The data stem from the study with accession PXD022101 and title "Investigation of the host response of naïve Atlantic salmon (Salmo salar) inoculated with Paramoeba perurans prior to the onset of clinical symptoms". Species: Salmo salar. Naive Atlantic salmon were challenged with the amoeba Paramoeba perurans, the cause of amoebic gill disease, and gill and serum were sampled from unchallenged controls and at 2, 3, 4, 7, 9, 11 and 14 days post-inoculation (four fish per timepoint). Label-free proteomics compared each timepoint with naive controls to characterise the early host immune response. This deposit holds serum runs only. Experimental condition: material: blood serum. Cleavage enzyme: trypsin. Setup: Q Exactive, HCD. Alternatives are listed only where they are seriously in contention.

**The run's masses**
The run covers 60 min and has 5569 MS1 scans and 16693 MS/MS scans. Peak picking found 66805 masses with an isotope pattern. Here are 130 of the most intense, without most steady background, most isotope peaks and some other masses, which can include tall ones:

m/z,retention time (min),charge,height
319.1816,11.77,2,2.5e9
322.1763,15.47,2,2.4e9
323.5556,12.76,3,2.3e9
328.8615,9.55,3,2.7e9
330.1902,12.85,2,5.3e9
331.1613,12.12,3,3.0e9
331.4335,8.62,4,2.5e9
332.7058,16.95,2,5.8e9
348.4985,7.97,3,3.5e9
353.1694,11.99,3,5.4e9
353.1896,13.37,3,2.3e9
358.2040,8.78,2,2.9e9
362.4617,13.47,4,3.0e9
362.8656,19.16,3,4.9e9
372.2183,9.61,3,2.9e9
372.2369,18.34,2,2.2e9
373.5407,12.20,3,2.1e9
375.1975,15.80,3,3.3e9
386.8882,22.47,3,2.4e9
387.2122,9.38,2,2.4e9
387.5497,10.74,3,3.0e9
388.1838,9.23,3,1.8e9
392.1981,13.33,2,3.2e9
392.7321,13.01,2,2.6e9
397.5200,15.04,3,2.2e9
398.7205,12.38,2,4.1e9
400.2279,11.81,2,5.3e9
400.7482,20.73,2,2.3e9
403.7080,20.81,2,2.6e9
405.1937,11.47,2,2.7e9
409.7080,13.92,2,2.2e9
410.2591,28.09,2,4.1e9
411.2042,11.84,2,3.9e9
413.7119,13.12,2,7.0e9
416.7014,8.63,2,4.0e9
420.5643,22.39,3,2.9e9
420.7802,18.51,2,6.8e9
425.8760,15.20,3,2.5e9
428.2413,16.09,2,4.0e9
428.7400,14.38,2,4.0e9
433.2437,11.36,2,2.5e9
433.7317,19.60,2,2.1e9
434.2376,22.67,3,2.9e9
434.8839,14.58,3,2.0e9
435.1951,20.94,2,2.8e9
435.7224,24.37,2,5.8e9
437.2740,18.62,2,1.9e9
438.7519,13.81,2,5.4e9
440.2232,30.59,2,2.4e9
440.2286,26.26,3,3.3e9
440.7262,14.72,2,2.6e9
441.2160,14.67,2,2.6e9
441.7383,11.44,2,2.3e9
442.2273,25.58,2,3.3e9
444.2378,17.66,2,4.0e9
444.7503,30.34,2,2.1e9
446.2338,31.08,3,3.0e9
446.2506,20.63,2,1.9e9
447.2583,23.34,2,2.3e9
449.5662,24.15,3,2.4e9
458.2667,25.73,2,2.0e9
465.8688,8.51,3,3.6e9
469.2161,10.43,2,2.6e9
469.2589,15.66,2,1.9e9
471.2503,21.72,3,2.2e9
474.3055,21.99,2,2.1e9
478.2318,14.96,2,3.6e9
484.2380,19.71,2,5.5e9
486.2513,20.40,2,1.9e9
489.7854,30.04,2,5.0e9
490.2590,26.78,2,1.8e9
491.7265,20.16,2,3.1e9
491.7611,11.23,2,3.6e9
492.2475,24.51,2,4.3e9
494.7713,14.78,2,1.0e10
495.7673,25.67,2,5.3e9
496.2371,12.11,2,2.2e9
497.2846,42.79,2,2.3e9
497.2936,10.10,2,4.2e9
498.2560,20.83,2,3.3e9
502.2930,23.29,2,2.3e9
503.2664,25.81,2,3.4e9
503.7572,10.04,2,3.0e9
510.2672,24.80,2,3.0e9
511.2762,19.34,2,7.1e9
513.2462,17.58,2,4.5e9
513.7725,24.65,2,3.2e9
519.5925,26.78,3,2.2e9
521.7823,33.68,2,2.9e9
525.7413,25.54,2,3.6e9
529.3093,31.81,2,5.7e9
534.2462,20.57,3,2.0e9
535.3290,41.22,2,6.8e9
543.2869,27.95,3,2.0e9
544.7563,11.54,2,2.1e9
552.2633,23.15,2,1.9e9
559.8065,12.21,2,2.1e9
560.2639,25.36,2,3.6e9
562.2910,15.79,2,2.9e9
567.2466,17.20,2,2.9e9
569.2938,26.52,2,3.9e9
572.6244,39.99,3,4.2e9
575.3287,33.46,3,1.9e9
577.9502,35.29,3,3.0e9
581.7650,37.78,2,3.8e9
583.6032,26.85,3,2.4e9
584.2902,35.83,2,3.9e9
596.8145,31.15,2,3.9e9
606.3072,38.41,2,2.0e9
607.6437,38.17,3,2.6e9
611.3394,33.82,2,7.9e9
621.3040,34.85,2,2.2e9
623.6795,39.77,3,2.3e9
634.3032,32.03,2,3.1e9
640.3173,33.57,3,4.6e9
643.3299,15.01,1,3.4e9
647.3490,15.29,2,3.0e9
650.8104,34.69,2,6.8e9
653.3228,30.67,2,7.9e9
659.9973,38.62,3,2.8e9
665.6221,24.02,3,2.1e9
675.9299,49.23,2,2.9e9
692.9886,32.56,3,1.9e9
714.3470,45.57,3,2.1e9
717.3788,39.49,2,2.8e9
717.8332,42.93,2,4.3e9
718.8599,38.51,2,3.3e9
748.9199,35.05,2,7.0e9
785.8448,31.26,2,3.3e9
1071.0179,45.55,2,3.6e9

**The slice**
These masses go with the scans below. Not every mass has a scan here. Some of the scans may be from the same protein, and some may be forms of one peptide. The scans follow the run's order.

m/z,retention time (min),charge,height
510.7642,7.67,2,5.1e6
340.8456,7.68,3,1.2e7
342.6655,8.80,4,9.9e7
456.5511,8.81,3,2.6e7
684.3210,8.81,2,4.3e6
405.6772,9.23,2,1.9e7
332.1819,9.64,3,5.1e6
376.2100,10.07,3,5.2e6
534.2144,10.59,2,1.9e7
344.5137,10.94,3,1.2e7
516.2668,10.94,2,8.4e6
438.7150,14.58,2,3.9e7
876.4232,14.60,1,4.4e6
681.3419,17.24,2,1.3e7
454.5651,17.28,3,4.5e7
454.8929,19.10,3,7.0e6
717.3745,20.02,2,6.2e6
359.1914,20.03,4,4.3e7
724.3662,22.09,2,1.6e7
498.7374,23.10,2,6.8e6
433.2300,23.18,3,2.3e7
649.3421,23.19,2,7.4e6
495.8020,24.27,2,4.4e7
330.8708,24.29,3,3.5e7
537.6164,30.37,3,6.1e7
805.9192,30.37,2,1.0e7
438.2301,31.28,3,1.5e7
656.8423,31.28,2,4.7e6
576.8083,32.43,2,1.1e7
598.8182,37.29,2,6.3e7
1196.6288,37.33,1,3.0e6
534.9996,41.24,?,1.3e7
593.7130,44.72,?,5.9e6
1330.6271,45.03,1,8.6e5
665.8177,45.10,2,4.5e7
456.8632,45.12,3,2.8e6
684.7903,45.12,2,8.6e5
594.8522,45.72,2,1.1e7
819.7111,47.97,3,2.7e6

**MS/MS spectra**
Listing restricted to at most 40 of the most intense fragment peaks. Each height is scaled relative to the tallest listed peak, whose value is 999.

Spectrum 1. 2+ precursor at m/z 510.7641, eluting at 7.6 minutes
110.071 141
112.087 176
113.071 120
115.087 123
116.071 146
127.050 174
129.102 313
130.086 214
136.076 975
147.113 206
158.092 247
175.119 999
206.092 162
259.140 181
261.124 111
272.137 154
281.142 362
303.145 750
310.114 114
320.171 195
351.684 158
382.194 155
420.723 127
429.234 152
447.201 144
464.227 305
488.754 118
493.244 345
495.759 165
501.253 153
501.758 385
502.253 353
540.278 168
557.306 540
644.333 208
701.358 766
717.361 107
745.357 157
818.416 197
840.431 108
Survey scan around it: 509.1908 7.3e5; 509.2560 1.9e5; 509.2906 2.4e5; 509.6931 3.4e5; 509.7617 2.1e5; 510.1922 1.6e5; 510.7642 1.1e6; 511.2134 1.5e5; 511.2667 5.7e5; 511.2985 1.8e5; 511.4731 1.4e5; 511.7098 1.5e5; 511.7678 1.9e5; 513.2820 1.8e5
Leading candidate: YRGSPPSTR
How sure: very high
Alternatives: n/a
Source protein: Ribonuclease-like 3 (LOC106604501, A0A1S3RS25)
Assigned peaks:
- 112.087: R-17 immonium
- 136.076: Y immonium
- 158.092: y1-17
- 175.119: y1
- 259.140: y2-17
- 272.137: b5-18^2
- 281.142: b5^2
- 303.145: b2-17
- 320.171: b2
- 420.723: y8-17^2
- 429.234: y8^2
- 447.201: b4-17
- 464.227: b4
- 501.758: precursor-18^2
- 502.253: precursor-17^2
- 540.278: y5-17
- 557.306: y5
- 644.333: y6
- 701.358: y7
- 745.357: b7
- 840.431: y8-17

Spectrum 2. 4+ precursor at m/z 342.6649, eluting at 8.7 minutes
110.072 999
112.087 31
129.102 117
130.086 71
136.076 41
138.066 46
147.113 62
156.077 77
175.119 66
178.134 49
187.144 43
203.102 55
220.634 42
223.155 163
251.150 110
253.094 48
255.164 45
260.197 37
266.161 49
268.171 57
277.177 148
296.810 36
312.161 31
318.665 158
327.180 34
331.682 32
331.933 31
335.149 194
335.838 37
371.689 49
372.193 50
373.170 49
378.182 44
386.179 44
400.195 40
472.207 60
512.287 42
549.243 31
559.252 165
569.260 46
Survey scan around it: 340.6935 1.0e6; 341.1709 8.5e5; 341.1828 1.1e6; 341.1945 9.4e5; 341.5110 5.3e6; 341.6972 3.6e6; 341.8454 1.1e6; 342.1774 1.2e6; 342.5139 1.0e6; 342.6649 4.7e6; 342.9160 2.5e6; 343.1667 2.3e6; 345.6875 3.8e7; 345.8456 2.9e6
Leading candidate: HIGGDRYPHC[Carbamidomethyl]R
How sure: very high
Alternatives: n/a
Source protein: Ribonuclease-like 3 (LOC106604501, A0A1S3RS25)
Assigned peaks:
- 110.072: H immonium
- 112.087: R-17 immonium
- 136.076: Y immonium
- 175.119: y1
- 223.155: a2
- 251.150: b2
- 296.810: y6^3
- 318.665: b6^2
- 335.149: y2
- 373.170: y9^3
- 386.179: internal-GGDR
- 400.195: b7^2
- 472.207: y3
- 559.252: y9^2
- 569.260: y4

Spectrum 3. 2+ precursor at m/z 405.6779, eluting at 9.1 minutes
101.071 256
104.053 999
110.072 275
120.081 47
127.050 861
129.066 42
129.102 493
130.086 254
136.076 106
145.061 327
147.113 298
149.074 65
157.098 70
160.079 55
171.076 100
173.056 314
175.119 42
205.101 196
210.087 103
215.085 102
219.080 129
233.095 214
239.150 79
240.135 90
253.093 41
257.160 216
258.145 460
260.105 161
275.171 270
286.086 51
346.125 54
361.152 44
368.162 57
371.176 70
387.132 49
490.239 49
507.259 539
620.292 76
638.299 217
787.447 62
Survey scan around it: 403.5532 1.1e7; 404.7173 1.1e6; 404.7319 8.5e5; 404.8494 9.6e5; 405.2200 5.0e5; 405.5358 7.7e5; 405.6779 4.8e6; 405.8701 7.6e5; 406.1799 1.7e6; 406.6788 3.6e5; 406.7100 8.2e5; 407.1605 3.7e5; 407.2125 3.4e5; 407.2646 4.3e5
Leading candidate: GDMTMQK
How sure: moderate
Alternatives: n/a
Source protein: Ribonuclease-like 3 (LOC106604501, A0A1S3RS25), if the peptide is right
Assigned peaks:
- 101.071: Q immonium
- 104.053: M immonium
- 129.102: y1-18
- 130.086: y1-17
- 145.061: a2
- 147.113: y1
- 173.056: b2
- 205.101: internal-MT-28
- 215.085: internal-MT-18
- 233.095: internal-MT
- 257.160: y2-18
- 258.145: y2-17
- 260.105: internal-MQ
- 275.171: y2
- 286.086: b3-18
- 361.152: internal-TMQ
- 368.162: y6-18^2
- 387.132: b4-18
- 507.259: y4
- 620.292: y5-18
- 638.299: y5

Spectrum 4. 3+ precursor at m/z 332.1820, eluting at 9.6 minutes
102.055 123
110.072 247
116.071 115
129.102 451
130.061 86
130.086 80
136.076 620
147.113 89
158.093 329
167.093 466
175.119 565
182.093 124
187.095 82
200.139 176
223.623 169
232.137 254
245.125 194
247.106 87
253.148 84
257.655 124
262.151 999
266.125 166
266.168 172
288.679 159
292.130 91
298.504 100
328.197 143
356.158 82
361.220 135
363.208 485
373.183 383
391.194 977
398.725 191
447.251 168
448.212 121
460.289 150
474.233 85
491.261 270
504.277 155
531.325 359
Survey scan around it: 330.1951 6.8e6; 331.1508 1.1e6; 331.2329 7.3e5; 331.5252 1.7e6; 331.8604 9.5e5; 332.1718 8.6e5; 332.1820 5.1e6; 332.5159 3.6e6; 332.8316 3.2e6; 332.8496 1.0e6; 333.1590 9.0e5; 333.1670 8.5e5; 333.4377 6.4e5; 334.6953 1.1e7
Leading candidate: AKQYLESR
How sure: very high
Alternatives: n/a
Source protein: LOW QUALITY PROTEIN: complement C3 (LOC106586139, A0A1S3PMF1)
Assigned peaks:
- 102.055: E immonium
- 136.076: Y immonium
- 158.093: y1-17
- 175.119: y1
- 187.095: y3-18^2
- 200.139: b2
- 245.125: y2-17
- 262.151: y2
- 292.130: internal-QY
- 328.197: b3
- 373.183: y3-18
- 391.194: y3
- 474.233: b4-17
- 491.261: b4
- 504.277: y4

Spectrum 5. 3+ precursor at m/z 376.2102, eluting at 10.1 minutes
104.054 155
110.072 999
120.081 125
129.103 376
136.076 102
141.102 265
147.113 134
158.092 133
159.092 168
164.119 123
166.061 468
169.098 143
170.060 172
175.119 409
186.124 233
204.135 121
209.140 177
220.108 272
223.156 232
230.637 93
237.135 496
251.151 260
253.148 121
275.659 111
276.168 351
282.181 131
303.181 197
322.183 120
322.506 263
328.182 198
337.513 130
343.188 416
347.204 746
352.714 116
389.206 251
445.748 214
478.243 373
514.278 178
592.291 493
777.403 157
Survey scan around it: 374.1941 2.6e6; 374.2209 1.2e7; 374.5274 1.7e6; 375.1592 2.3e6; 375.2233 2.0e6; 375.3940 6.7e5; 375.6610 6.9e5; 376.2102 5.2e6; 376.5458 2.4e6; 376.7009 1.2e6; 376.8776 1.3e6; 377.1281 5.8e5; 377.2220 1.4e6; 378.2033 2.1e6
Leading candidate: VHLMIAVMGR
How sure: low
Alternatives: n/a
Source protein: Teneurin-3 isoform X1 (si:dkey-237h12.3, A0A1S3RQR6), if the peptide is right
Assigned peaks:
- 104.054: M immonium
- 110.072: H immonium
- 158.092: y1-17
- 175.119: y1
- 209.140: a2
- 237.135: b2
- 343.188: y9^3
- 389.206: y7^2
- 445.748: y8^2
- 514.278: y9^2
- 777.403: y7

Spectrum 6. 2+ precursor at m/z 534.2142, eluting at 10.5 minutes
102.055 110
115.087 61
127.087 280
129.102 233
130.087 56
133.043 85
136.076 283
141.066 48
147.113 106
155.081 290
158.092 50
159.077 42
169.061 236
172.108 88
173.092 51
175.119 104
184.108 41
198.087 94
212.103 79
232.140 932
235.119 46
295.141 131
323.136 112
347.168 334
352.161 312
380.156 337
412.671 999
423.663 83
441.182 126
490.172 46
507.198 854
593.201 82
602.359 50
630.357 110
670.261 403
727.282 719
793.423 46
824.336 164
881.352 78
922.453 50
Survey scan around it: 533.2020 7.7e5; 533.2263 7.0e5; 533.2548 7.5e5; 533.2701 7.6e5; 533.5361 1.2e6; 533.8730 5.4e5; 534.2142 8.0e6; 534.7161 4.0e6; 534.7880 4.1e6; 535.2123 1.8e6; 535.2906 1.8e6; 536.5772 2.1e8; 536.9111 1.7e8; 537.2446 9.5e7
Leading candidate: EGGPGYC[Carbamidomethyl]DGR
How sure: very high
Alternatives: n/a
Source protein: Scavenger receptor cysteine-rich type 1 protein M130 isoform X1 (LOC106570622, A0A1S3M5V7)
Assigned peaks:
- 102.055: a1
- 127.087: internal-GP-28
- 133.043: C(cam) immonium
- 136.076: Y immonium
- 155.081: internal-GP
- 158.092: y1-17
- 159.077: a2
- 169.061: b2-18
- 175.119: y1
- 212.103: internal-GGP
- 232.140: y2
- 323.136: b4-18
- 347.168: y3
- 380.156: b5-18
- 412.671: y7^2
- 441.182: y8^2
- 490.172: y4-17
- 507.198: y4
- 593.201: internal-PGYC[Carbamidomethyl]D
- 670.261: y5
- 727.282: y6
- 824.336: y7
- 881.352: y8

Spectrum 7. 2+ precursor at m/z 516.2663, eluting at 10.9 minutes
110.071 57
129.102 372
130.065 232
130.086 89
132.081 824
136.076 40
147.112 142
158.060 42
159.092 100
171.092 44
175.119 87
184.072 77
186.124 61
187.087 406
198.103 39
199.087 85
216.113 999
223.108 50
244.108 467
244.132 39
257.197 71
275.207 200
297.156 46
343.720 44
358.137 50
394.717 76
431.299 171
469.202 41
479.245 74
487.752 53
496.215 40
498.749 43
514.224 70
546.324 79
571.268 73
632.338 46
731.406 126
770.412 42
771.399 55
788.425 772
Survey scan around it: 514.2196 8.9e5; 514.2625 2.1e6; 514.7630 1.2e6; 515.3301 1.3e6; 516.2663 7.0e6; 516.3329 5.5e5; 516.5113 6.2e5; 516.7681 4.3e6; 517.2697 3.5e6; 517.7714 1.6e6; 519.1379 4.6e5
Leading candidate: GWGGQDGVKK
How sure: very high
Alternatives: n/a
Source protein: LOW QUALITY PROTEIN: complement C3 (LOC106586139, A0A1S3PMF1)
Assigned peaks:
- 129.102: y1-18
- 130.086: y1-17
- 147.112: y1
- 159.092: W immonium
- 216.113: a2
- 244.108: b2
- 257.197: y2-18
- 275.207: y2
- 358.137: internal-GGQD
- 394.717: y8^2
- 431.299: y4
- 479.245: y9-17^2
- 487.752: y9^2
- 546.324: y5
- 731.406: y7
- 770.412: y8-18
- 771.399: y8-17
- 788.425: y8

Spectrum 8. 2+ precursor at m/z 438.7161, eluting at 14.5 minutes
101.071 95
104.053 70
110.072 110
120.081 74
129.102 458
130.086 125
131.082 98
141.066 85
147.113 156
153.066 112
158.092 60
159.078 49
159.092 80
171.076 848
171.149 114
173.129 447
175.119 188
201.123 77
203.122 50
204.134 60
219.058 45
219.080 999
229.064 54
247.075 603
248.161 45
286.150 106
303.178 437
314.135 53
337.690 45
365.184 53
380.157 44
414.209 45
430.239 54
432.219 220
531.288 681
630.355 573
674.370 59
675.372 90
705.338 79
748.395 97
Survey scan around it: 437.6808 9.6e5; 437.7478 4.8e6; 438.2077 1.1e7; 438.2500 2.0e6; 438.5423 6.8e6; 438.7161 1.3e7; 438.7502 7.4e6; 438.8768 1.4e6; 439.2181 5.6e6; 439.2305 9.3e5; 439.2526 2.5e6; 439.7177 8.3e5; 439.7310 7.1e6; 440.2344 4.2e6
Leading candidate: DMVVEQR
How sure: very high
Alternatives: n/a
Source protein: Scavenger receptor cysteine-rich type 1 protein M130 isoform X1 (LOC106570622, A0A1S3M5V7)
Assigned peaks:
- 101.071: Q immonium
- 104.053: M immonium
- 158.092: y1-17
- 175.119: y1
- 219.080: a2
- 229.064: b2-18
- 247.075: b2
- 286.150: y2-17
- 303.178: y2
- 414.209: y3-18
- 432.219: y3
- 531.288: y4
- 630.355: y5

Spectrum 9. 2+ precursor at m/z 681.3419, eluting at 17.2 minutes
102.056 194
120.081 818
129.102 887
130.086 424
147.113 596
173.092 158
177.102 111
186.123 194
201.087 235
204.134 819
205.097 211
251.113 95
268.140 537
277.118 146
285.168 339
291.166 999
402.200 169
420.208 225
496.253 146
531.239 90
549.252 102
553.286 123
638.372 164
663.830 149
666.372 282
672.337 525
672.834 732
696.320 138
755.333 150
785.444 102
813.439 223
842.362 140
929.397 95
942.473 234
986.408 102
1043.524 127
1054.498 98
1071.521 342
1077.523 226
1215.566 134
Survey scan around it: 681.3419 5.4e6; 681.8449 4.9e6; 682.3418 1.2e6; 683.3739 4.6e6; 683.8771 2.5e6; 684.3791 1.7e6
Leading candidate: QRPNGIFEESGK
How sure: very high
Alternatives: n/a
Source protein: LOW QUALITY PROTEIN: complement C3 (LOC106586139, A0A1S3PMF1)
Assigned peaks:
- 102.056: E immonium
- 120.081: F immonium
- 129.102: y1-18
- 130.086: y1-17
- 147.113: y1
- 186.123: y2-18
- 204.134: y2
- 268.140: b2-17
- 277.118: internal-FE
- 285.168: b2
- 291.166: y3
- 402.200: y4-18
- 420.208: y4
- 531.239: y5-18
- 549.252: y5
- 553.286: b5
- 638.372: a6
- 666.372: b6
- 672.337: precursor-18^2
- 672.834: precursor-17^2
- 696.320: y6
- 785.444: a7
- 813.439: b7
- 942.473: b8
- 1043.524: a9
- 1054.498: b9-17
- 1071.521: b9
- 1077.523: y10
- 1215.566: b11

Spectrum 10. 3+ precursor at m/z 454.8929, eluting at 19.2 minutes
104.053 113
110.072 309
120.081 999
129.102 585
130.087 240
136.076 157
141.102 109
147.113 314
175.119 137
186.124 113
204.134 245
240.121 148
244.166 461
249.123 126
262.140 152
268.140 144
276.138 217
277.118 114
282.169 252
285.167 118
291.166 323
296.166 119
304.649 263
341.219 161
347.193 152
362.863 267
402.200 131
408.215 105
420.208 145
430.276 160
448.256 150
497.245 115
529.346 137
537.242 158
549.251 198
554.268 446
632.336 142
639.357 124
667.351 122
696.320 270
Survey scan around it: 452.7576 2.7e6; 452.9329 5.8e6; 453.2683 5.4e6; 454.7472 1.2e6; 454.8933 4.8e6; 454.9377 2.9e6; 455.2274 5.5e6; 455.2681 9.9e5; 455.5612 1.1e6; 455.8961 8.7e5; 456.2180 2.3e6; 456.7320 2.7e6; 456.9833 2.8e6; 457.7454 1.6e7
Against scan 9, the neutral mass is about 0.99 Da heavier. Recurring here: scan 9's b2, y1, y2, y3, y4, y5 and y6. Moved by the same mass: that scan's b5 to 554.268, b6 to 667.351.
Leading candidate: QRPN[Deamidated]GIFEESGK
How sure: high
Alternatives: n/a
Source protein: LOW QUALITY PROTEIN: complement C3 (LOC106586139, A0A1S3PMF1)
Assigned peaks:
- 120.081: F immonium
- 129.102: y1-18
- 130.087: y1-17
- 147.113: y1
- 186.124: y2-18
- 204.134: y2
- 240.121: b4-18^2
- 249.123: internal-FE-28
- 268.140: b2-17
- 277.118: internal-FE
- 285.167: b2
- 291.166: y3
- 402.200: y4-18
- 420.208: y4
- 497.245: b4
- 537.242: b5-17
- 549.251: y5
- 554.268: b5
- 639.357: a6
- 667.351: b6
- 696.320: y6

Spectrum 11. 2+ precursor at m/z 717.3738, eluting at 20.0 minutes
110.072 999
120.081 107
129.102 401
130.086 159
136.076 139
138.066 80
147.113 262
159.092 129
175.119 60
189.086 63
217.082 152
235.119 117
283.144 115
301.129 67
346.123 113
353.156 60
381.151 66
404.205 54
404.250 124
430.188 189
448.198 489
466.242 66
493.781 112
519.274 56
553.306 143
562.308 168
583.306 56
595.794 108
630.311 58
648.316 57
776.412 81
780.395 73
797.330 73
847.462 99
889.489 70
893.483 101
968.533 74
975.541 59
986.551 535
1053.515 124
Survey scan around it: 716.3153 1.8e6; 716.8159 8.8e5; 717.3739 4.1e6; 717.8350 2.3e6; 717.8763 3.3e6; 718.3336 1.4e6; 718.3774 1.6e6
Leading candidate: FYHPLKEDGSLK
How sure: very high
Alternatives: n/a
Source protein: LOW QUALITY PROTEIN: complement C3 (LOC106586139, A0A1S3PMF1)
Assigned peaks:
- 110.072: H immonium
- 120.081: F immonium
- 129.102: y1-18
- 130.086: y1-17
- 136.076: Y immonium
- 147.113: y1
- 235.119: internal-HP
- 283.144: a2
- 301.129: internal-YH
- 404.250: y4
- 430.188: b3-18
- 448.198: b3
- 493.781: y9^2
- 519.274: y5
- 553.306: y10-18^2
- 562.308: y10^2
- 583.306: internal-PLKED
- 630.311: y6-18
- 648.316: y6
- 776.412: y7
- 889.489: y8
- 968.533: y9-18
- 986.551: y9
Likely co-fragmented peptide: GGEHC[Carbamidomethyl]INTVGSFR, 2+, precursor 717.33. Ions: y1 175.119, b4 381.151, y4 466.242, y7 780.395, y8 893.483, y9 1053.515

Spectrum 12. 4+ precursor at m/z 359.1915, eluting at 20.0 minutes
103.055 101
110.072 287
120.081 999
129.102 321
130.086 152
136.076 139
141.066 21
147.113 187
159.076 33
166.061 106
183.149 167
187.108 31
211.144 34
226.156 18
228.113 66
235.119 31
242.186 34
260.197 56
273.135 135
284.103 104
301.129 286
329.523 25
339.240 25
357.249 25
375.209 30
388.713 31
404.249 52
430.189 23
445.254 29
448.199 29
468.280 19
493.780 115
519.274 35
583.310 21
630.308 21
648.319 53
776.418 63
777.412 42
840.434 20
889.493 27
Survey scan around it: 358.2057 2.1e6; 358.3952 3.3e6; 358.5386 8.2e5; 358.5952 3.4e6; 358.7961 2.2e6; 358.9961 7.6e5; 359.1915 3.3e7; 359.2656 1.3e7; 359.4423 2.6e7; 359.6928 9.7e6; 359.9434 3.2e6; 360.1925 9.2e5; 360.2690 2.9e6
The same neutral mass as scan 11, at another charge and at about the same time. The peaks in common include scan 11's b3, y1, y4, y5, y6, y7, y8 and y9^2.
Leading candidate: FYHPLKEDGSLK
How sure: very high
Alternatives: n/a
Source protein: LOW QUALITY PROTEIN: complement C3 (LOC106586139, A0A1S3PMF1)
Assigned peaks:
- 110.072: H immonium
- 120.081: F immonium
- 129.102: y1-18
- 130.086: y1-17
- 136.076: Y immonium
- 147.113: y1
- 183.149: internal-PL-28
- 211.144: internal-PL
- 235.119: internal-HP
- 242.186: y2-18
- 260.197: y2
- 273.135: internal-YH-28
- 301.129: internal-YH
- 329.523: y9^3
- 339.240: internal-PLK
- 375.209: y10^3
- 388.713: y7^2
- 404.249: y4
- 430.189: b3-18
- 445.254: y8^2
- 448.199: b3
- 468.280: internal-PLKE
- 493.780: y9^2
- 519.274: y5
- 583.310: internal-PLKED
- 630.308: y6-18
- 648.319: y6
- 776.418: y7
- 889.493: y8

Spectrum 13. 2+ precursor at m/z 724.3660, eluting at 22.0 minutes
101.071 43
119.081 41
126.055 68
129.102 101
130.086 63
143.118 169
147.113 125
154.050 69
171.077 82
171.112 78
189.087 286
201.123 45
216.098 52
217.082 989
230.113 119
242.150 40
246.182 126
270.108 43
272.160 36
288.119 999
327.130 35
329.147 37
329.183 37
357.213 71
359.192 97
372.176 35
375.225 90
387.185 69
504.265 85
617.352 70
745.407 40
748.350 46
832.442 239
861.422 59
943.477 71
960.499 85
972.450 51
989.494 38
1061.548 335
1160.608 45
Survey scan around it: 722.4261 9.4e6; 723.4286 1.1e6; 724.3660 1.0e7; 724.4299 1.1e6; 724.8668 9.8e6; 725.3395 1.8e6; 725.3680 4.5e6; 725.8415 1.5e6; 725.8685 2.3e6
Leading candidate: SEAVTQSQLEEVK
How sure: very high
Alternatives: n/a
Source protein: Scavenger receptor cysteine-rich type 1 protein M130 isoform X1 (LOC106570622, A0A1S3M5V7)
Assigned peaks:
- 101.071: Q immonium
- 129.102: y1-18
- 130.086: y1-17
- 143.118: internal-AV-28
- 147.113: y1
- 171.112: internal-AV
- 189.087: a2
- 201.123: internal-VT
- 216.098: internal-QS
- 217.082: b2
- 230.113: internal-TQ
- 242.150: internal-QL
- 246.182: y2
- 270.108: b3-18
- 272.160: internal-AVT
- 288.119: b3
- 329.183: internal-VTQ
- 357.213: y3-18
- 359.192: a4
- 372.176: internal-LEE
- 375.225: y3
- 387.185: b4
- 504.265: y4
- 617.352: y5
- 745.407: y6
- 832.442: y7
- 943.477: y8-17
- 960.499: y8
- 1061.548: y9
- 1160.608: y10

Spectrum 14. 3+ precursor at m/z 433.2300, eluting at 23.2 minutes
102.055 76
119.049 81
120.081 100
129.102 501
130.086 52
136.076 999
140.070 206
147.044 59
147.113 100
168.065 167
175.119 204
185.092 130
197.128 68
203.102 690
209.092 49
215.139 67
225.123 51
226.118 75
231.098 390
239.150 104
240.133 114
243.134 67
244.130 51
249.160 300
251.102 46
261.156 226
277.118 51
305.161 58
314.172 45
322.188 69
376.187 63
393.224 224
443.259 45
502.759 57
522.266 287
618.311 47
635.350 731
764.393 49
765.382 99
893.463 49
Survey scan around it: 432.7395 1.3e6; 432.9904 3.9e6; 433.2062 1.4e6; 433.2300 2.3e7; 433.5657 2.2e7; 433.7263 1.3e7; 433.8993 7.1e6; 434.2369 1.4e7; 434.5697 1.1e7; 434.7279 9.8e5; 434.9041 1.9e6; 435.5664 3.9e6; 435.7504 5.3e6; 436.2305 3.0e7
Leading candidate: YIQKFELDNK
How sure: very high
Alternatives: n/a
Source protein: LOW QUALITY PROTEIN: complement C3 (LOC106586139, A0A1S3PMF1)
Assigned peaks:
- 102.055: E immonium
- 120.081: F immonium
- 129.102: y1-18
- 130.086: y1-17
- 136.076: Y immonium
- 147.113: y1
- 244.130: y2-17
- 249.160: a2
- 261.156: y2
- 376.187: y3
- 502.759: y8-17^2
- 618.311: y5
- 765.382: y6
- 893.463: y7
Likely co-fragmented peptide: TELEAFR, 2+, precursor 433.22. Ions: y1 175.119, b2 231.098, y2 322.188, y3 393.224, y4 522.266, y5 635.350, y6 764.393

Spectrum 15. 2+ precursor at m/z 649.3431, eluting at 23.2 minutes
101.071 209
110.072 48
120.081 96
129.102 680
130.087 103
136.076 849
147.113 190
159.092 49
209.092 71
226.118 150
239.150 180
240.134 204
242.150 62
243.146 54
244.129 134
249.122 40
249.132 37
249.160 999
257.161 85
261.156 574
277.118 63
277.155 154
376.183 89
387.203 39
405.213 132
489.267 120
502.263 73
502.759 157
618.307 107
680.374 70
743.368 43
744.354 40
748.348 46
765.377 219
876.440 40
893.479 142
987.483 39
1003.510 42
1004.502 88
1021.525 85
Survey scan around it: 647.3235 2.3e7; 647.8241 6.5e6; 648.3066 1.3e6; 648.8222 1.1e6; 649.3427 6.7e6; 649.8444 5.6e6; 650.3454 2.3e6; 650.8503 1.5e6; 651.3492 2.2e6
Same neutral mass as scan 14, in a different charge state and at about the same time. The peaks in common include that scan's y1, y2, y3, y5, y6 and y7.
Leading candidate: YIQKFELDNK
How sure: very high
Alternatives: n/a
Source protein: LOW QUALITY PROTEIN: complement C3 (LOC106586139, A0A1S3PMF1)
Assigned peaks:
- 101.071: Q immonium
- 120.081: F immonium
- 129.102: y1-18
- 130.087: y1-17
- 136.076: Y immonium
- 147.113: y1
- 242.150: internal-IQ
- 243.146: y2-18
- 244.129: y2-17
- 249.122: internal-FE-28
- 249.160: a2
- 257.161: internal-QK
- 261.156: y2
- 277.118: internal-FE
- 277.155: b2
- 376.183: y3
- 387.203: b3-18
- 405.213: b3
- 489.267: y4
- 502.263: y8-18^2
- 502.759: y8-17^2
- 618.307: y5
- 680.374: b5
- 748.348: y6-17
- 765.377: y6
- 876.440: y7-17
- 893.479: y7
- 1004.502: y8-17
- 1021.525: y8

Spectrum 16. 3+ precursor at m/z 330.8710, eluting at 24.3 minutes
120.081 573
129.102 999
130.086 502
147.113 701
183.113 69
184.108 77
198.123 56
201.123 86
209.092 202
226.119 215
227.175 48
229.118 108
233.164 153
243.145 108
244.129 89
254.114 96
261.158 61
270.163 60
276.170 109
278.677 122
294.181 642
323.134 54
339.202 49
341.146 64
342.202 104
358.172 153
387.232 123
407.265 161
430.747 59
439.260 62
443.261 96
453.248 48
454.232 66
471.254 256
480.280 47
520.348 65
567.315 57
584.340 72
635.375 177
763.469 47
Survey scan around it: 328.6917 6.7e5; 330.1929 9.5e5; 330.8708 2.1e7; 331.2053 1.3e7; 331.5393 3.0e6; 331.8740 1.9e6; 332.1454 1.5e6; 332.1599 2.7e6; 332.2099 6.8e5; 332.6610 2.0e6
Leading candidate: LNKDILFK
How sure: very high
Alternatives: n/a
Source protein: LOW QUALITY PROTEIN: complement C3 (LOC106586139, A0A1S3PMF1)
Assigned peaks:
- 120.081: F immonium
- 129.102: y1-18
- 130.086: y1-17
- 147.113: y1
- 201.123: internal-DI-28
- 227.175: internal-IL
- 229.118: internal-DI
- 233.164: internal-LF-28
- 243.145: internal-NK
- 244.129: internal-KD
- 261.158: internal-LF
- 276.170: y2-18
- 294.181: y2
- 339.202: b3-17
- 342.202: internal-DIL
- 358.172: internal-NKD
- 407.265: y3
- 430.747: y7-17^2
- 439.260: y7^2
- 443.261: a4
- 453.248: b4-18
- 454.232: b4-17
- 471.254: b4
- 520.348: y4
- 567.315: b5-17
- 584.340: b5
- 635.375: y5
- 763.469: y6

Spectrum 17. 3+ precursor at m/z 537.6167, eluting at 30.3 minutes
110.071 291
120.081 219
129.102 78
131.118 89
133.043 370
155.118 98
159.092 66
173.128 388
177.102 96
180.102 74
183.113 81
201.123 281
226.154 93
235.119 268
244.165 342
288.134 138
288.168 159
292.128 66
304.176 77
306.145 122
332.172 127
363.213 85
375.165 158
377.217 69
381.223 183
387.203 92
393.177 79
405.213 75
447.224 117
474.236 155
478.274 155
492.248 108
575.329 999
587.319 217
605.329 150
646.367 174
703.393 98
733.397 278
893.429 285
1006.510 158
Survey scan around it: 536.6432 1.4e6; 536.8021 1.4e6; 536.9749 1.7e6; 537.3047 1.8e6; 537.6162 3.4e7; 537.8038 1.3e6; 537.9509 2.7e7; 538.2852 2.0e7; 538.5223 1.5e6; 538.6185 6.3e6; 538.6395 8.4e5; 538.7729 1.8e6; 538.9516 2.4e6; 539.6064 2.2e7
Leading candidate: LSGFTVIC[Carbamidomethyl]SAPPHPK
How sure: very high
Alternatives: n/a
Source protein: Scavenger receptor cysteine-rich type 1 protein M130 isoform X1 (LOC106570622, A0A1S3M5V7)
Assigned peaks:
- 110.071: H immonium
- 120.081: F immonium
- 129.102: y1-18
- 133.043: C(cam) immonium
- 173.128: a2
- 183.113: b2-18
- 201.123: b2
- 226.154: y2-18
- 235.119: internal-PH
- 244.165: y2
- 288.134: internal-GFT-18
- 288.168: y5^2
- 292.128: internal-SGF
- 306.145: internal-GFT
- 332.172: internal-PPH
- 363.213: y3-18
- 377.217: a4
- 381.223: y3
- 387.203: b4-18
- 393.177: internal-SGFT
- 405.213: b4
- 474.236: internal-TVIC[Carbamidomethyl]
- 478.274: y4
- 575.329: y5
- 587.319: b6-18
- 605.329: b6
- 646.367: y6
- 733.397: y7
- 893.429: y8
- 1006.510: y9

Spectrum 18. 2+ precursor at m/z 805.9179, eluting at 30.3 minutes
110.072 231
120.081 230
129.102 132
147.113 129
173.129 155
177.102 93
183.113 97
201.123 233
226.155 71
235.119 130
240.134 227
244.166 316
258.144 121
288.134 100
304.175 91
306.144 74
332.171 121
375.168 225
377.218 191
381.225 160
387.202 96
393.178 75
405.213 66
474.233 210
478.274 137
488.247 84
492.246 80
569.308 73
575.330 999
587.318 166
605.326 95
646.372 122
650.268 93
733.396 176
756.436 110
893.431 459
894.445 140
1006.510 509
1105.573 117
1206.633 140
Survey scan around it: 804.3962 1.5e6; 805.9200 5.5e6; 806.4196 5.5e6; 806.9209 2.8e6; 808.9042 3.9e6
Same neutral mass as scan 17, at another charge and at about the same time. The peaks in common include scan 17's y2, y3, y4, y5, y6, y7, y8 and y9.
Leading candidate: LSGFTVIC[Carbamidomethyl]SAPPHPK
How sure: very high
Alternatives: n/a
Source protein: Scavenger receptor cysteine-rich type 1 protein M130 isoform X1 (LOC106570622, A0A1S3M5V7)
Assigned peaks:
- 110.072: H immonium
- 120.081: F immonium
- 129.102: y1-18
- 147.113: y1
- 173.129: a2
- 183.113: b2-18
- 201.123: b2
- 226.155: y2-18
- 235.119: internal-PH
- 240.134: b3-18
- 244.166: y2
- 258.144: b3
- 288.134: internal-GFT-18
- 306.144: internal-GFT
- 332.171: internal-PPH
- 377.218: a4
- 381.225: y3
- 387.202: b4-18
- 393.178: internal-SGFT
- 405.213: b4
- 478.274: y4
- 488.247: b5-18
- 575.330: y5
- 587.318: b6-18
- 605.326: b6
- 646.372: y6
- 733.396: y7
- 893.431: y8
- 1006.510: y9
- 1105.573: y10
- 1206.633: y11

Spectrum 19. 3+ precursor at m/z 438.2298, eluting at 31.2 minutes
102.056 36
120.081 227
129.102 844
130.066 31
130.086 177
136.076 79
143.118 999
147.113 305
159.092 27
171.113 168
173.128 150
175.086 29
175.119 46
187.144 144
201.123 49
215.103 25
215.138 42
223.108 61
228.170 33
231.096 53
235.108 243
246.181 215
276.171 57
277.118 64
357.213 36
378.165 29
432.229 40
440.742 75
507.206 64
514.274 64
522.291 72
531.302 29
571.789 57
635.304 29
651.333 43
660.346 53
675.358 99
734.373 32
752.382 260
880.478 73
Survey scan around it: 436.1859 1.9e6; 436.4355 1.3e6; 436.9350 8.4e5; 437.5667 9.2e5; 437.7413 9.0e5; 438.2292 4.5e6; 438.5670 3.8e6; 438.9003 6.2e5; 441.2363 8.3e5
Leading candidate: AVDFKTEFEVK
How sure: very high
Alternatives: n/a
Source protein: Scavenger receptor cysteine-rich type 1 protein M130 isoform X1 (LOC106570622, A0A1S3M5V7)
Assigned peaks:
- 102.056: E immonium
- 120.081: F immonium
- 129.102: y1-18
- 130.086: y1-17
- 143.118: a2
- 147.113: y1
- 171.113: b2
- 215.103: internal-VD
- 228.170: y2-18
- 231.096: internal-TE
- 246.181: y2
- 276.171: internal-FK
- 277.118: internal-EF
- 357.213: y3-18
- 378.165: internal-TEF
- 432.229: precursor-18^3
- 440.742: y7^2
- 507.206: internal-TEFE
- 514.274: y8^2
- 522.291: y4
- 571.789: y9^2
- 651.333: y5
- 734.373: y6-18
- 752.382: y6
- 880.478: y7

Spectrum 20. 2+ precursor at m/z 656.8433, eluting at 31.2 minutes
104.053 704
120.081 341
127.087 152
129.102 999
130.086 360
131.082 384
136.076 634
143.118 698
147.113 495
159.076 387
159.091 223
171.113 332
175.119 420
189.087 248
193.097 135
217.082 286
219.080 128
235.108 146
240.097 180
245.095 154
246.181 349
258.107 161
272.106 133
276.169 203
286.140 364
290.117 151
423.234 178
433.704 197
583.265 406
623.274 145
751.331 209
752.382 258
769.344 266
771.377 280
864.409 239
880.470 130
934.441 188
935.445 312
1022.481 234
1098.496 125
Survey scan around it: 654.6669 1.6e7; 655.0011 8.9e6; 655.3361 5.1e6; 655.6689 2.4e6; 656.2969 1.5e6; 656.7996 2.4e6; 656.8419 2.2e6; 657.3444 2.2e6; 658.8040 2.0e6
The same neutral mass as scan 19, at another charge and at about the same time. The peaks in common include scan 19's b2, y1, y2, y6 and y7.
Leading candidate: AVDFKTEFEVK
How sure: very high
Alternatives: n/a
Source protein: Scavenger receptor cysteine-rich type 1 protein M130 isoform X1 (LOC106570622, A0A1S3M5V7)
Assigned peaks:
- 120.081: F immonium
- 129.102: y1-18
- 130.086: y1-17
- 143.118: a2
- 147.113: y1
- 171.113: b2
- 246.181: y2
- 286.140: b3
- 752.382: y6
- 880.470: y7

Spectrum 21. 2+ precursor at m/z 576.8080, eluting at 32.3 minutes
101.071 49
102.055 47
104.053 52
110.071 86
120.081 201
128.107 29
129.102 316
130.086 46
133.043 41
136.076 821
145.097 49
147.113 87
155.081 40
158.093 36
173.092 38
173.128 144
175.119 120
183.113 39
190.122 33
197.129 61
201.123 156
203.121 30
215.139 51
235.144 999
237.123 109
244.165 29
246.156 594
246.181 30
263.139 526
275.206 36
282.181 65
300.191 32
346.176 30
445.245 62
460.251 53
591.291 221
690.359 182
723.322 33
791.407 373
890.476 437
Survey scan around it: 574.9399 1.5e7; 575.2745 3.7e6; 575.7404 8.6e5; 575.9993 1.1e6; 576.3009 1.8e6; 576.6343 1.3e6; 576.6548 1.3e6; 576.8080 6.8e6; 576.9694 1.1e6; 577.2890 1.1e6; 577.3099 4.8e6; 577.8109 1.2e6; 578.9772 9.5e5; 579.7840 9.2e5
Leading candidate: YVVTVMVDAR
How sure: very high
Alternatives: n/a
Source protein: LOW QUALITY PROTEIN: complement C3 (LOC106586139, A0A1S3PMF1)
Assigned peaks:
- 104.053: M immonium
- 136.076: Y immonium
- 158.093: y1-17
- 173.128: internal-VT-28
- 175.119: y1
- 183.113: internal-VT-18
- 201.123: internal-VT
- 235.144: a2
- 246.156: y2
- 263.139: b2
- 282.181: internal-VVT-18
- 300.191: internal-VVT
- 445.245: b4-18
- 460.251: y4
- 591.291: y5
- 690.359: y6
- 791.407: y7
- 890.476: y8

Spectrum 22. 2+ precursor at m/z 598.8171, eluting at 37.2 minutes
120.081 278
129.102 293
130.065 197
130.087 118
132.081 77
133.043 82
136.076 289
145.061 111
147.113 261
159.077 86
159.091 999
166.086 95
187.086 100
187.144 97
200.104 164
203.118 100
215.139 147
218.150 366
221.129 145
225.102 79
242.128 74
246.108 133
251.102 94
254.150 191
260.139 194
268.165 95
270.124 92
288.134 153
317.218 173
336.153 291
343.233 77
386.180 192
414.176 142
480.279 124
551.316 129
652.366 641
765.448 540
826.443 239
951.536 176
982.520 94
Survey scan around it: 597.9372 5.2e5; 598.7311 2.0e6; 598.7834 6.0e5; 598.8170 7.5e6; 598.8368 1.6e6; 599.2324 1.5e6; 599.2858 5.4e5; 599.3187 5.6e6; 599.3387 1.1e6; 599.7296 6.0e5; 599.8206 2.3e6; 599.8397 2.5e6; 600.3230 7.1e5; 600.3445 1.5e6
Leading candidate: SGTWLTAYVAK
How sure: very high
Alternatives: n/a
Source protein: LOW QUALITY PROTEIN: complement C3 (LOC106586139, A0A1S3PMF1)
Assigned peaks:
- 129.102: y1-18
- 130.087: y1-17
- 136.076: Y immonium
- 145.061: b2
- 147.113: y1
- 159.077: internal-GT
- 159.091: W immonium
- 187.144: internal-LT-28
- 215.139: internal-LT
- 218.150: y2
- 246.108: b3
- 260.139: internal-TW-28
- 270.124: internal-TW-18
- 288.134: internal-TW
- 317.218: y3
- 336.153: internal-TAY
- 414.176: b4-18
- 480.279: y4
- 551.316: y5
- 652.366: y6
- 765.448: y7
- 951.536: y8

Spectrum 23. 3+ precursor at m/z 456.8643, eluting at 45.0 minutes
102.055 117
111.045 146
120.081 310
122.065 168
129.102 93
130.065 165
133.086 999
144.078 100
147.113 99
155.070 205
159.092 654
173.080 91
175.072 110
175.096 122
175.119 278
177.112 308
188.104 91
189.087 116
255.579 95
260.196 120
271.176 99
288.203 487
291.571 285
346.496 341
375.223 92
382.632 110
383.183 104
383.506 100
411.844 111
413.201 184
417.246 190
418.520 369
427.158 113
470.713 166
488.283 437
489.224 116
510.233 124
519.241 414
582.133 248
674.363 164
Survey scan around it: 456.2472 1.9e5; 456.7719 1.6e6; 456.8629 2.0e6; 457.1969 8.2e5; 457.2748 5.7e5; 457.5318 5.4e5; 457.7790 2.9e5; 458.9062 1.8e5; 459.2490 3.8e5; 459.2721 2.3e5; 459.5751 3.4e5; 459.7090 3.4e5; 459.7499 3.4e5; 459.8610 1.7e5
Leading candidate: DSEPDLWAELR and a calcium ion in place of two protons (+37.947 Da), position not fixed by the fragments
How sure: high
Alternatives: n/a
Source protein: Scavenger receptor cysteine-rich type 1 protein M130 isoform X1 (LOC106570622, A0A1S3M5V7)
Assigned peaks:
- 102.055: E immonium
- 159.092: W immonium
- 175.072: a2
- 175.119: y1
- 271.176: y2-17
- 288.203: y2
- 346.496: y8^3
- 417.246: y3
- 418.520: y10^3
- 470.713: y7^2
- 488.283: y4
- 510.233: y8-18^2
- 519.241: y8^2
- 582.133: b5
- 674.363: y5

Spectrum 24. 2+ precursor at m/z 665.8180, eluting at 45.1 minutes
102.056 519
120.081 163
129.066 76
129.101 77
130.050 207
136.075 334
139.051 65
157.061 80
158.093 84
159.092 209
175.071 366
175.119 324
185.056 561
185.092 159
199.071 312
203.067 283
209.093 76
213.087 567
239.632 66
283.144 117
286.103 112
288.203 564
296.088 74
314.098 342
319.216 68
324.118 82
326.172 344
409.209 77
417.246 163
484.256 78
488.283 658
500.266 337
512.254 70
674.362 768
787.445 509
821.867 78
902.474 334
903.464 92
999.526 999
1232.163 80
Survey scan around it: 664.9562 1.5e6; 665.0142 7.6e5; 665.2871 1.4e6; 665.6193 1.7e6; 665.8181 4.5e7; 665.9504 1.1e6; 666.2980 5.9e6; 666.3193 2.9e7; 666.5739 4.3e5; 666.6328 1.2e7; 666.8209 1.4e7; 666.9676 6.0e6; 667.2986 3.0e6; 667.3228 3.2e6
Against scan 23, this peptide measures about 37.95 Da lighter. The peaks in common include that scan's y1, y2, y3, y4 and y5. Shifted by that mass, divided by the ion's charge: scan 23's y8^2 to 500.266.
Leading candidate: DSEPDLWAELR
How sure: very high
Alternatives: n/a
Source protein: Scavenger receptor cysteine-rich type 1 protein M130 isoform X1 (LOC106570622, A0A1S3M5V7)
Assigned peaks:
- 102.056: E immonium
- 158.093: y1-17
- 159.092: W immonium
- 175.071: a2
- 175.119: y1
- 185.056: b2-18
- 185.092: internal-PD-28
- 203.067: b2
- 213.087: internal-PD
- 288.203: y2
- 314.098: b3-18
- 326.172: internal-PDL
- 417.246: y3
- 488.283: y4
- 500.266: y8^2
- 512.254: internal-PDLW
- 674.362: y5
- 787.445: y6
- 902.474: y7
- 999.526: y8

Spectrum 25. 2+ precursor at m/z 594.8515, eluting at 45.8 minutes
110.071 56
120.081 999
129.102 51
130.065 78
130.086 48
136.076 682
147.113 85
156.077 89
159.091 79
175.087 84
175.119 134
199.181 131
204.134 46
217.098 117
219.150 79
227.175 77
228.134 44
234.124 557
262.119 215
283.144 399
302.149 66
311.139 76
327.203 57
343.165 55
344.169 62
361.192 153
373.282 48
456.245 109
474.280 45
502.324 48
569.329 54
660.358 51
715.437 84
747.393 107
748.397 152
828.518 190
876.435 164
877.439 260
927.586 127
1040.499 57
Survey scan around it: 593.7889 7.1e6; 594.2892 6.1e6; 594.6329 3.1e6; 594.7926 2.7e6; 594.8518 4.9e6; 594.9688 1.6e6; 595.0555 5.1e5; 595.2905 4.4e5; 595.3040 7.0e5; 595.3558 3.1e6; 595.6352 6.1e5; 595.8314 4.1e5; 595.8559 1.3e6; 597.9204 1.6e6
Leading candidate: NFVLNVELIK
How sure: very high
Alternatives: n/a
Source protein: LOW QUALITY PROTEIN: complement C3 (LOC106586139, A0A1S3PMF1)
Assigned peaks:
- 120.081: F immonium
- 129.102: y1-18
- 130.086: y1-17
- 147.113: y1
- 199.181: internal-LI-28
- 227.175: internal-LI
- 228.134: internal-LN
- 234.124: a2
- 262.119: b2
- 327.203: internal-VLN
- 361.192: b3
- 373.282: y3
- 456.245: internal-LNVE
- 502.324: y4
- 715.437: y6
- 828.518: y7
- 927.586: y8
Likely co-fragmented peptide: FYESWLWR, 2+, precursor 593.79. Ions: y1 175.119, b2 311.139, y3 474.280, y4 660.358, y5 747.393, y6 876.435

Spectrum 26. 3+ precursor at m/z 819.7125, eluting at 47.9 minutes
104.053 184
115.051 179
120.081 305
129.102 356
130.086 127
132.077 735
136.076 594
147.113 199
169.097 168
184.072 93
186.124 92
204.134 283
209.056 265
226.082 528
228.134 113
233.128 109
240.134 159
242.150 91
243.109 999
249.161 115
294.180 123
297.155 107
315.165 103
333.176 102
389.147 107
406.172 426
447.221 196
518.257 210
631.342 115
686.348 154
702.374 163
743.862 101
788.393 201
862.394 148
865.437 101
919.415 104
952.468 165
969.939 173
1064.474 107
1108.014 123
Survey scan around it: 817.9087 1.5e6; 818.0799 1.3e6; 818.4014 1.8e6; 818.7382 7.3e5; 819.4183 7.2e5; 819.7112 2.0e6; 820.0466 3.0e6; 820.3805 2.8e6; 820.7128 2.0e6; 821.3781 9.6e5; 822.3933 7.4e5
Leading candidate: no confident match

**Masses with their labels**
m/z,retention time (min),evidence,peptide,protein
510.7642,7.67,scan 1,YRGSPPSTR,Ribonuclease-like 3 (A0A1S3RS25)
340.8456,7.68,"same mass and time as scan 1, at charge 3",YRGSPPSTR,Ribonuclease-like 3 (A0A1S3RS25)
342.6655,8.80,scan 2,HIGGDRYPHC[Carbamidomethyl]R,Ribonuclease-like 3 (A0A1S3RS25)
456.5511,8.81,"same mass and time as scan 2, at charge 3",HIGGDRYPHC[Carbamidomethyl]R,Ribonuclease-like 3 (A0A1S3RS25)
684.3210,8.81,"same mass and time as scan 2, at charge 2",HIGGDRYPHC[Carbamidomethyl]R,Ribonuclease-like 3 (A0A1S3RS25)
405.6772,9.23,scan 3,GDMTMQK (uncertain),"Ribonuclease-like 3 (A0A1S3RS25), if the peptide is right"
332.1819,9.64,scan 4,AKQYLESR,LOW QUALITY PROTEIN: complement C3 (A0A1S3PMF1)
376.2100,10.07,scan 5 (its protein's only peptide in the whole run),VHLMIAVMGR (uncertain),"si:dkey-237h12.3, if the peptide is right (rests on one peptide)"
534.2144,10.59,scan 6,EGGPGYC[Carbamidomethyl]DGR,Scavenger receptor cysteine-rich type 1 protein M130 isoform X1 (A0A1S3M5V7)
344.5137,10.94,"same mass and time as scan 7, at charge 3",GWGGQDGVKK,LOW QUALITY PROTEIN: complement C3 (A0A1S3PMF1)
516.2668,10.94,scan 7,GWGGQDGVKK,LOW QUALITY PROTEIN: complement C3 (A0A1S3PMF1)
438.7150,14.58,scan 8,DMVVEQR,Scavenger receptor cysteine-rich type 1 protein M130 isoform X1 (A0A1S3M5V7)
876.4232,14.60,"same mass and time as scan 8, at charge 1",DMVVEQR,Scavenger receptor cysteine-rich type 1 protein M130 isoform X1 (A0A1S3M5V7)
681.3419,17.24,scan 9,QRPNGIFEESGK,LOW QUALITY PROTEIN: complement C3 (A0A1S3PMF1)
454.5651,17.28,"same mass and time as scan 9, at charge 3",QRPNGIFEESGK,LOW QUALITY PROTEIN: complement C3 (A0A1S3PMF1)
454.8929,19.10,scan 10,QRPN[Deamidated]GIFEESGK,LOW QUALITY PROTEIN: complement C3 (A0A1S3PMF1)
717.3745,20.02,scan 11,FYHPLKEDGSLK,LOW QUALITY PROTEIN: complement C3 (A0A1S3PMF1)
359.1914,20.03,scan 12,FYHPLKEDGSLK,LOW QUALITY PROTEIN: complement C3 (A0A1S3PMF1)
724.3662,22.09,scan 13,SEAVTQSQLEEVK,Scavenger receptor cysteine-rich type 1 protein M130 isoform X1 (A0A1S3M5V7)
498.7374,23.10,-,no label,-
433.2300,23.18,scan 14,YIQKFELDNK,LOW QUALITY PROTEIN: complement C3 (A0A1S3PMF1)
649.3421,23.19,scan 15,YIQKFELDNK,LOW QUALITY PROTEIN: complement C3 (A0A1S3PMF1)
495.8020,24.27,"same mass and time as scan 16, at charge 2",LNKDILFK,LOW QUALITY PROTEIN: complement C3 (A0A1S3PMF1)
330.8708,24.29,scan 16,LNKDILFK,LOW QUALITY PROTEIN: complement C3 (A0A1S3PMF1)
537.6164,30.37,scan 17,LSGFTVIC[Carbamidomethyl]SAPPHPK,Scavenger receptor cysteine-rich type 1 protein M130 isoform X1 (A0A1S3M5V7)
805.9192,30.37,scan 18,LSGFTVIC[Carbamidomethyl]SAPPHPK,Scavenger receptor cysteine-rich type 1 protein M130 isoform X1 (A0A1S3M5V7)
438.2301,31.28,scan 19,AVDFKTEFEVK,Scavenger receptor cysteine-rich type 1 protein M130 isoform X1 (A0A1S3M5V7)
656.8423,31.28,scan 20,AVDFKTEFEVK,Scavenger receptor cysteine-rich type 1 protein M130 isoform X1 (A0A1S3M5V7)
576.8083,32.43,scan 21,YVVTVMVDAR,LOW QUALITY PROTEIN: complement C3 (A0A1S3PMF1)
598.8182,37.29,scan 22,SGTWLTAYVAK,LOW QUALITY PROTEIN: complement C3 (A0A1S3PMF1)
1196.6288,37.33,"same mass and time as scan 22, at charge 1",SGTWLTAYVAK,LOW QUALITY PROTEIN: complement C3 (A0A1S3PMF1)
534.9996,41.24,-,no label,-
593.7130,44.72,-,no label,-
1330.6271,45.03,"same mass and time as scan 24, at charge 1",DSEPDLWAELR,Scavenger receptor cysteine-rich type 1 protein M130 isoform X1 (A0A1S3M5V7)
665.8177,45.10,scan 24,DSEPDLWAELR,Scavenger receptor cysteine-rich type 1 protein M130 isoform X1 (A0A1S3M5V7)
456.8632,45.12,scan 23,DSEPDLWAELR + a calcium ion in place of two protons (+37.947 Da) (site open),Scavenger receptor cysteine-rich type 1 protein M130 isoform X1 (A0A1S3M5V7)
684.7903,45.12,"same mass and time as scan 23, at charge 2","DSEPDLWAELR and a calcium ion in place of two protons (+37.947 Da), position not fixed by the fragments",Scavenger receptor cysteine-rich type 1 protein M130 isoform X1 (A0A1S3M5V7)
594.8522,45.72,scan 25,NFVLNVELIK,LOW QUALITY PROTEIN: complement C3 (A0A1S3PMF1)
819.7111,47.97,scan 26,no label,-

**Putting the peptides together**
- Scans 1 and 2: 2 peptides of Ribonuclease-like 3 (LOC106604501, A0A1S3RS25). These scans cover residues 107-126 of its 147 residues. Scan 3 may belong here too.
- Scans 4, 7, 9, 10, 11, 12, 14, 15, 16, 21, 22 and 25: 9 peptides of LOW QUALITY PROTEIN: complement C3 (LOC106586139, A0A1S3PMF1). These scans cover residues 870-879, 906-915, 1060-1070, 1098-1109, 1156-1163, 1186-1193, 1348-1357, 1414-1423 and 1478-1489 of its 1649 residues.
- Scans 6, 8, 13, 17, 18, 19, 20, 23 and 24: 6 peptides of Scavenger receptor cysteine-rich type 1 protein M130 isoform X1 (LOC106570622, A0A1S3M5V7). These scans cover residues 36-46, 58-68, 72-78, 86-98, 198-207 and 513-527 of its 527 residues.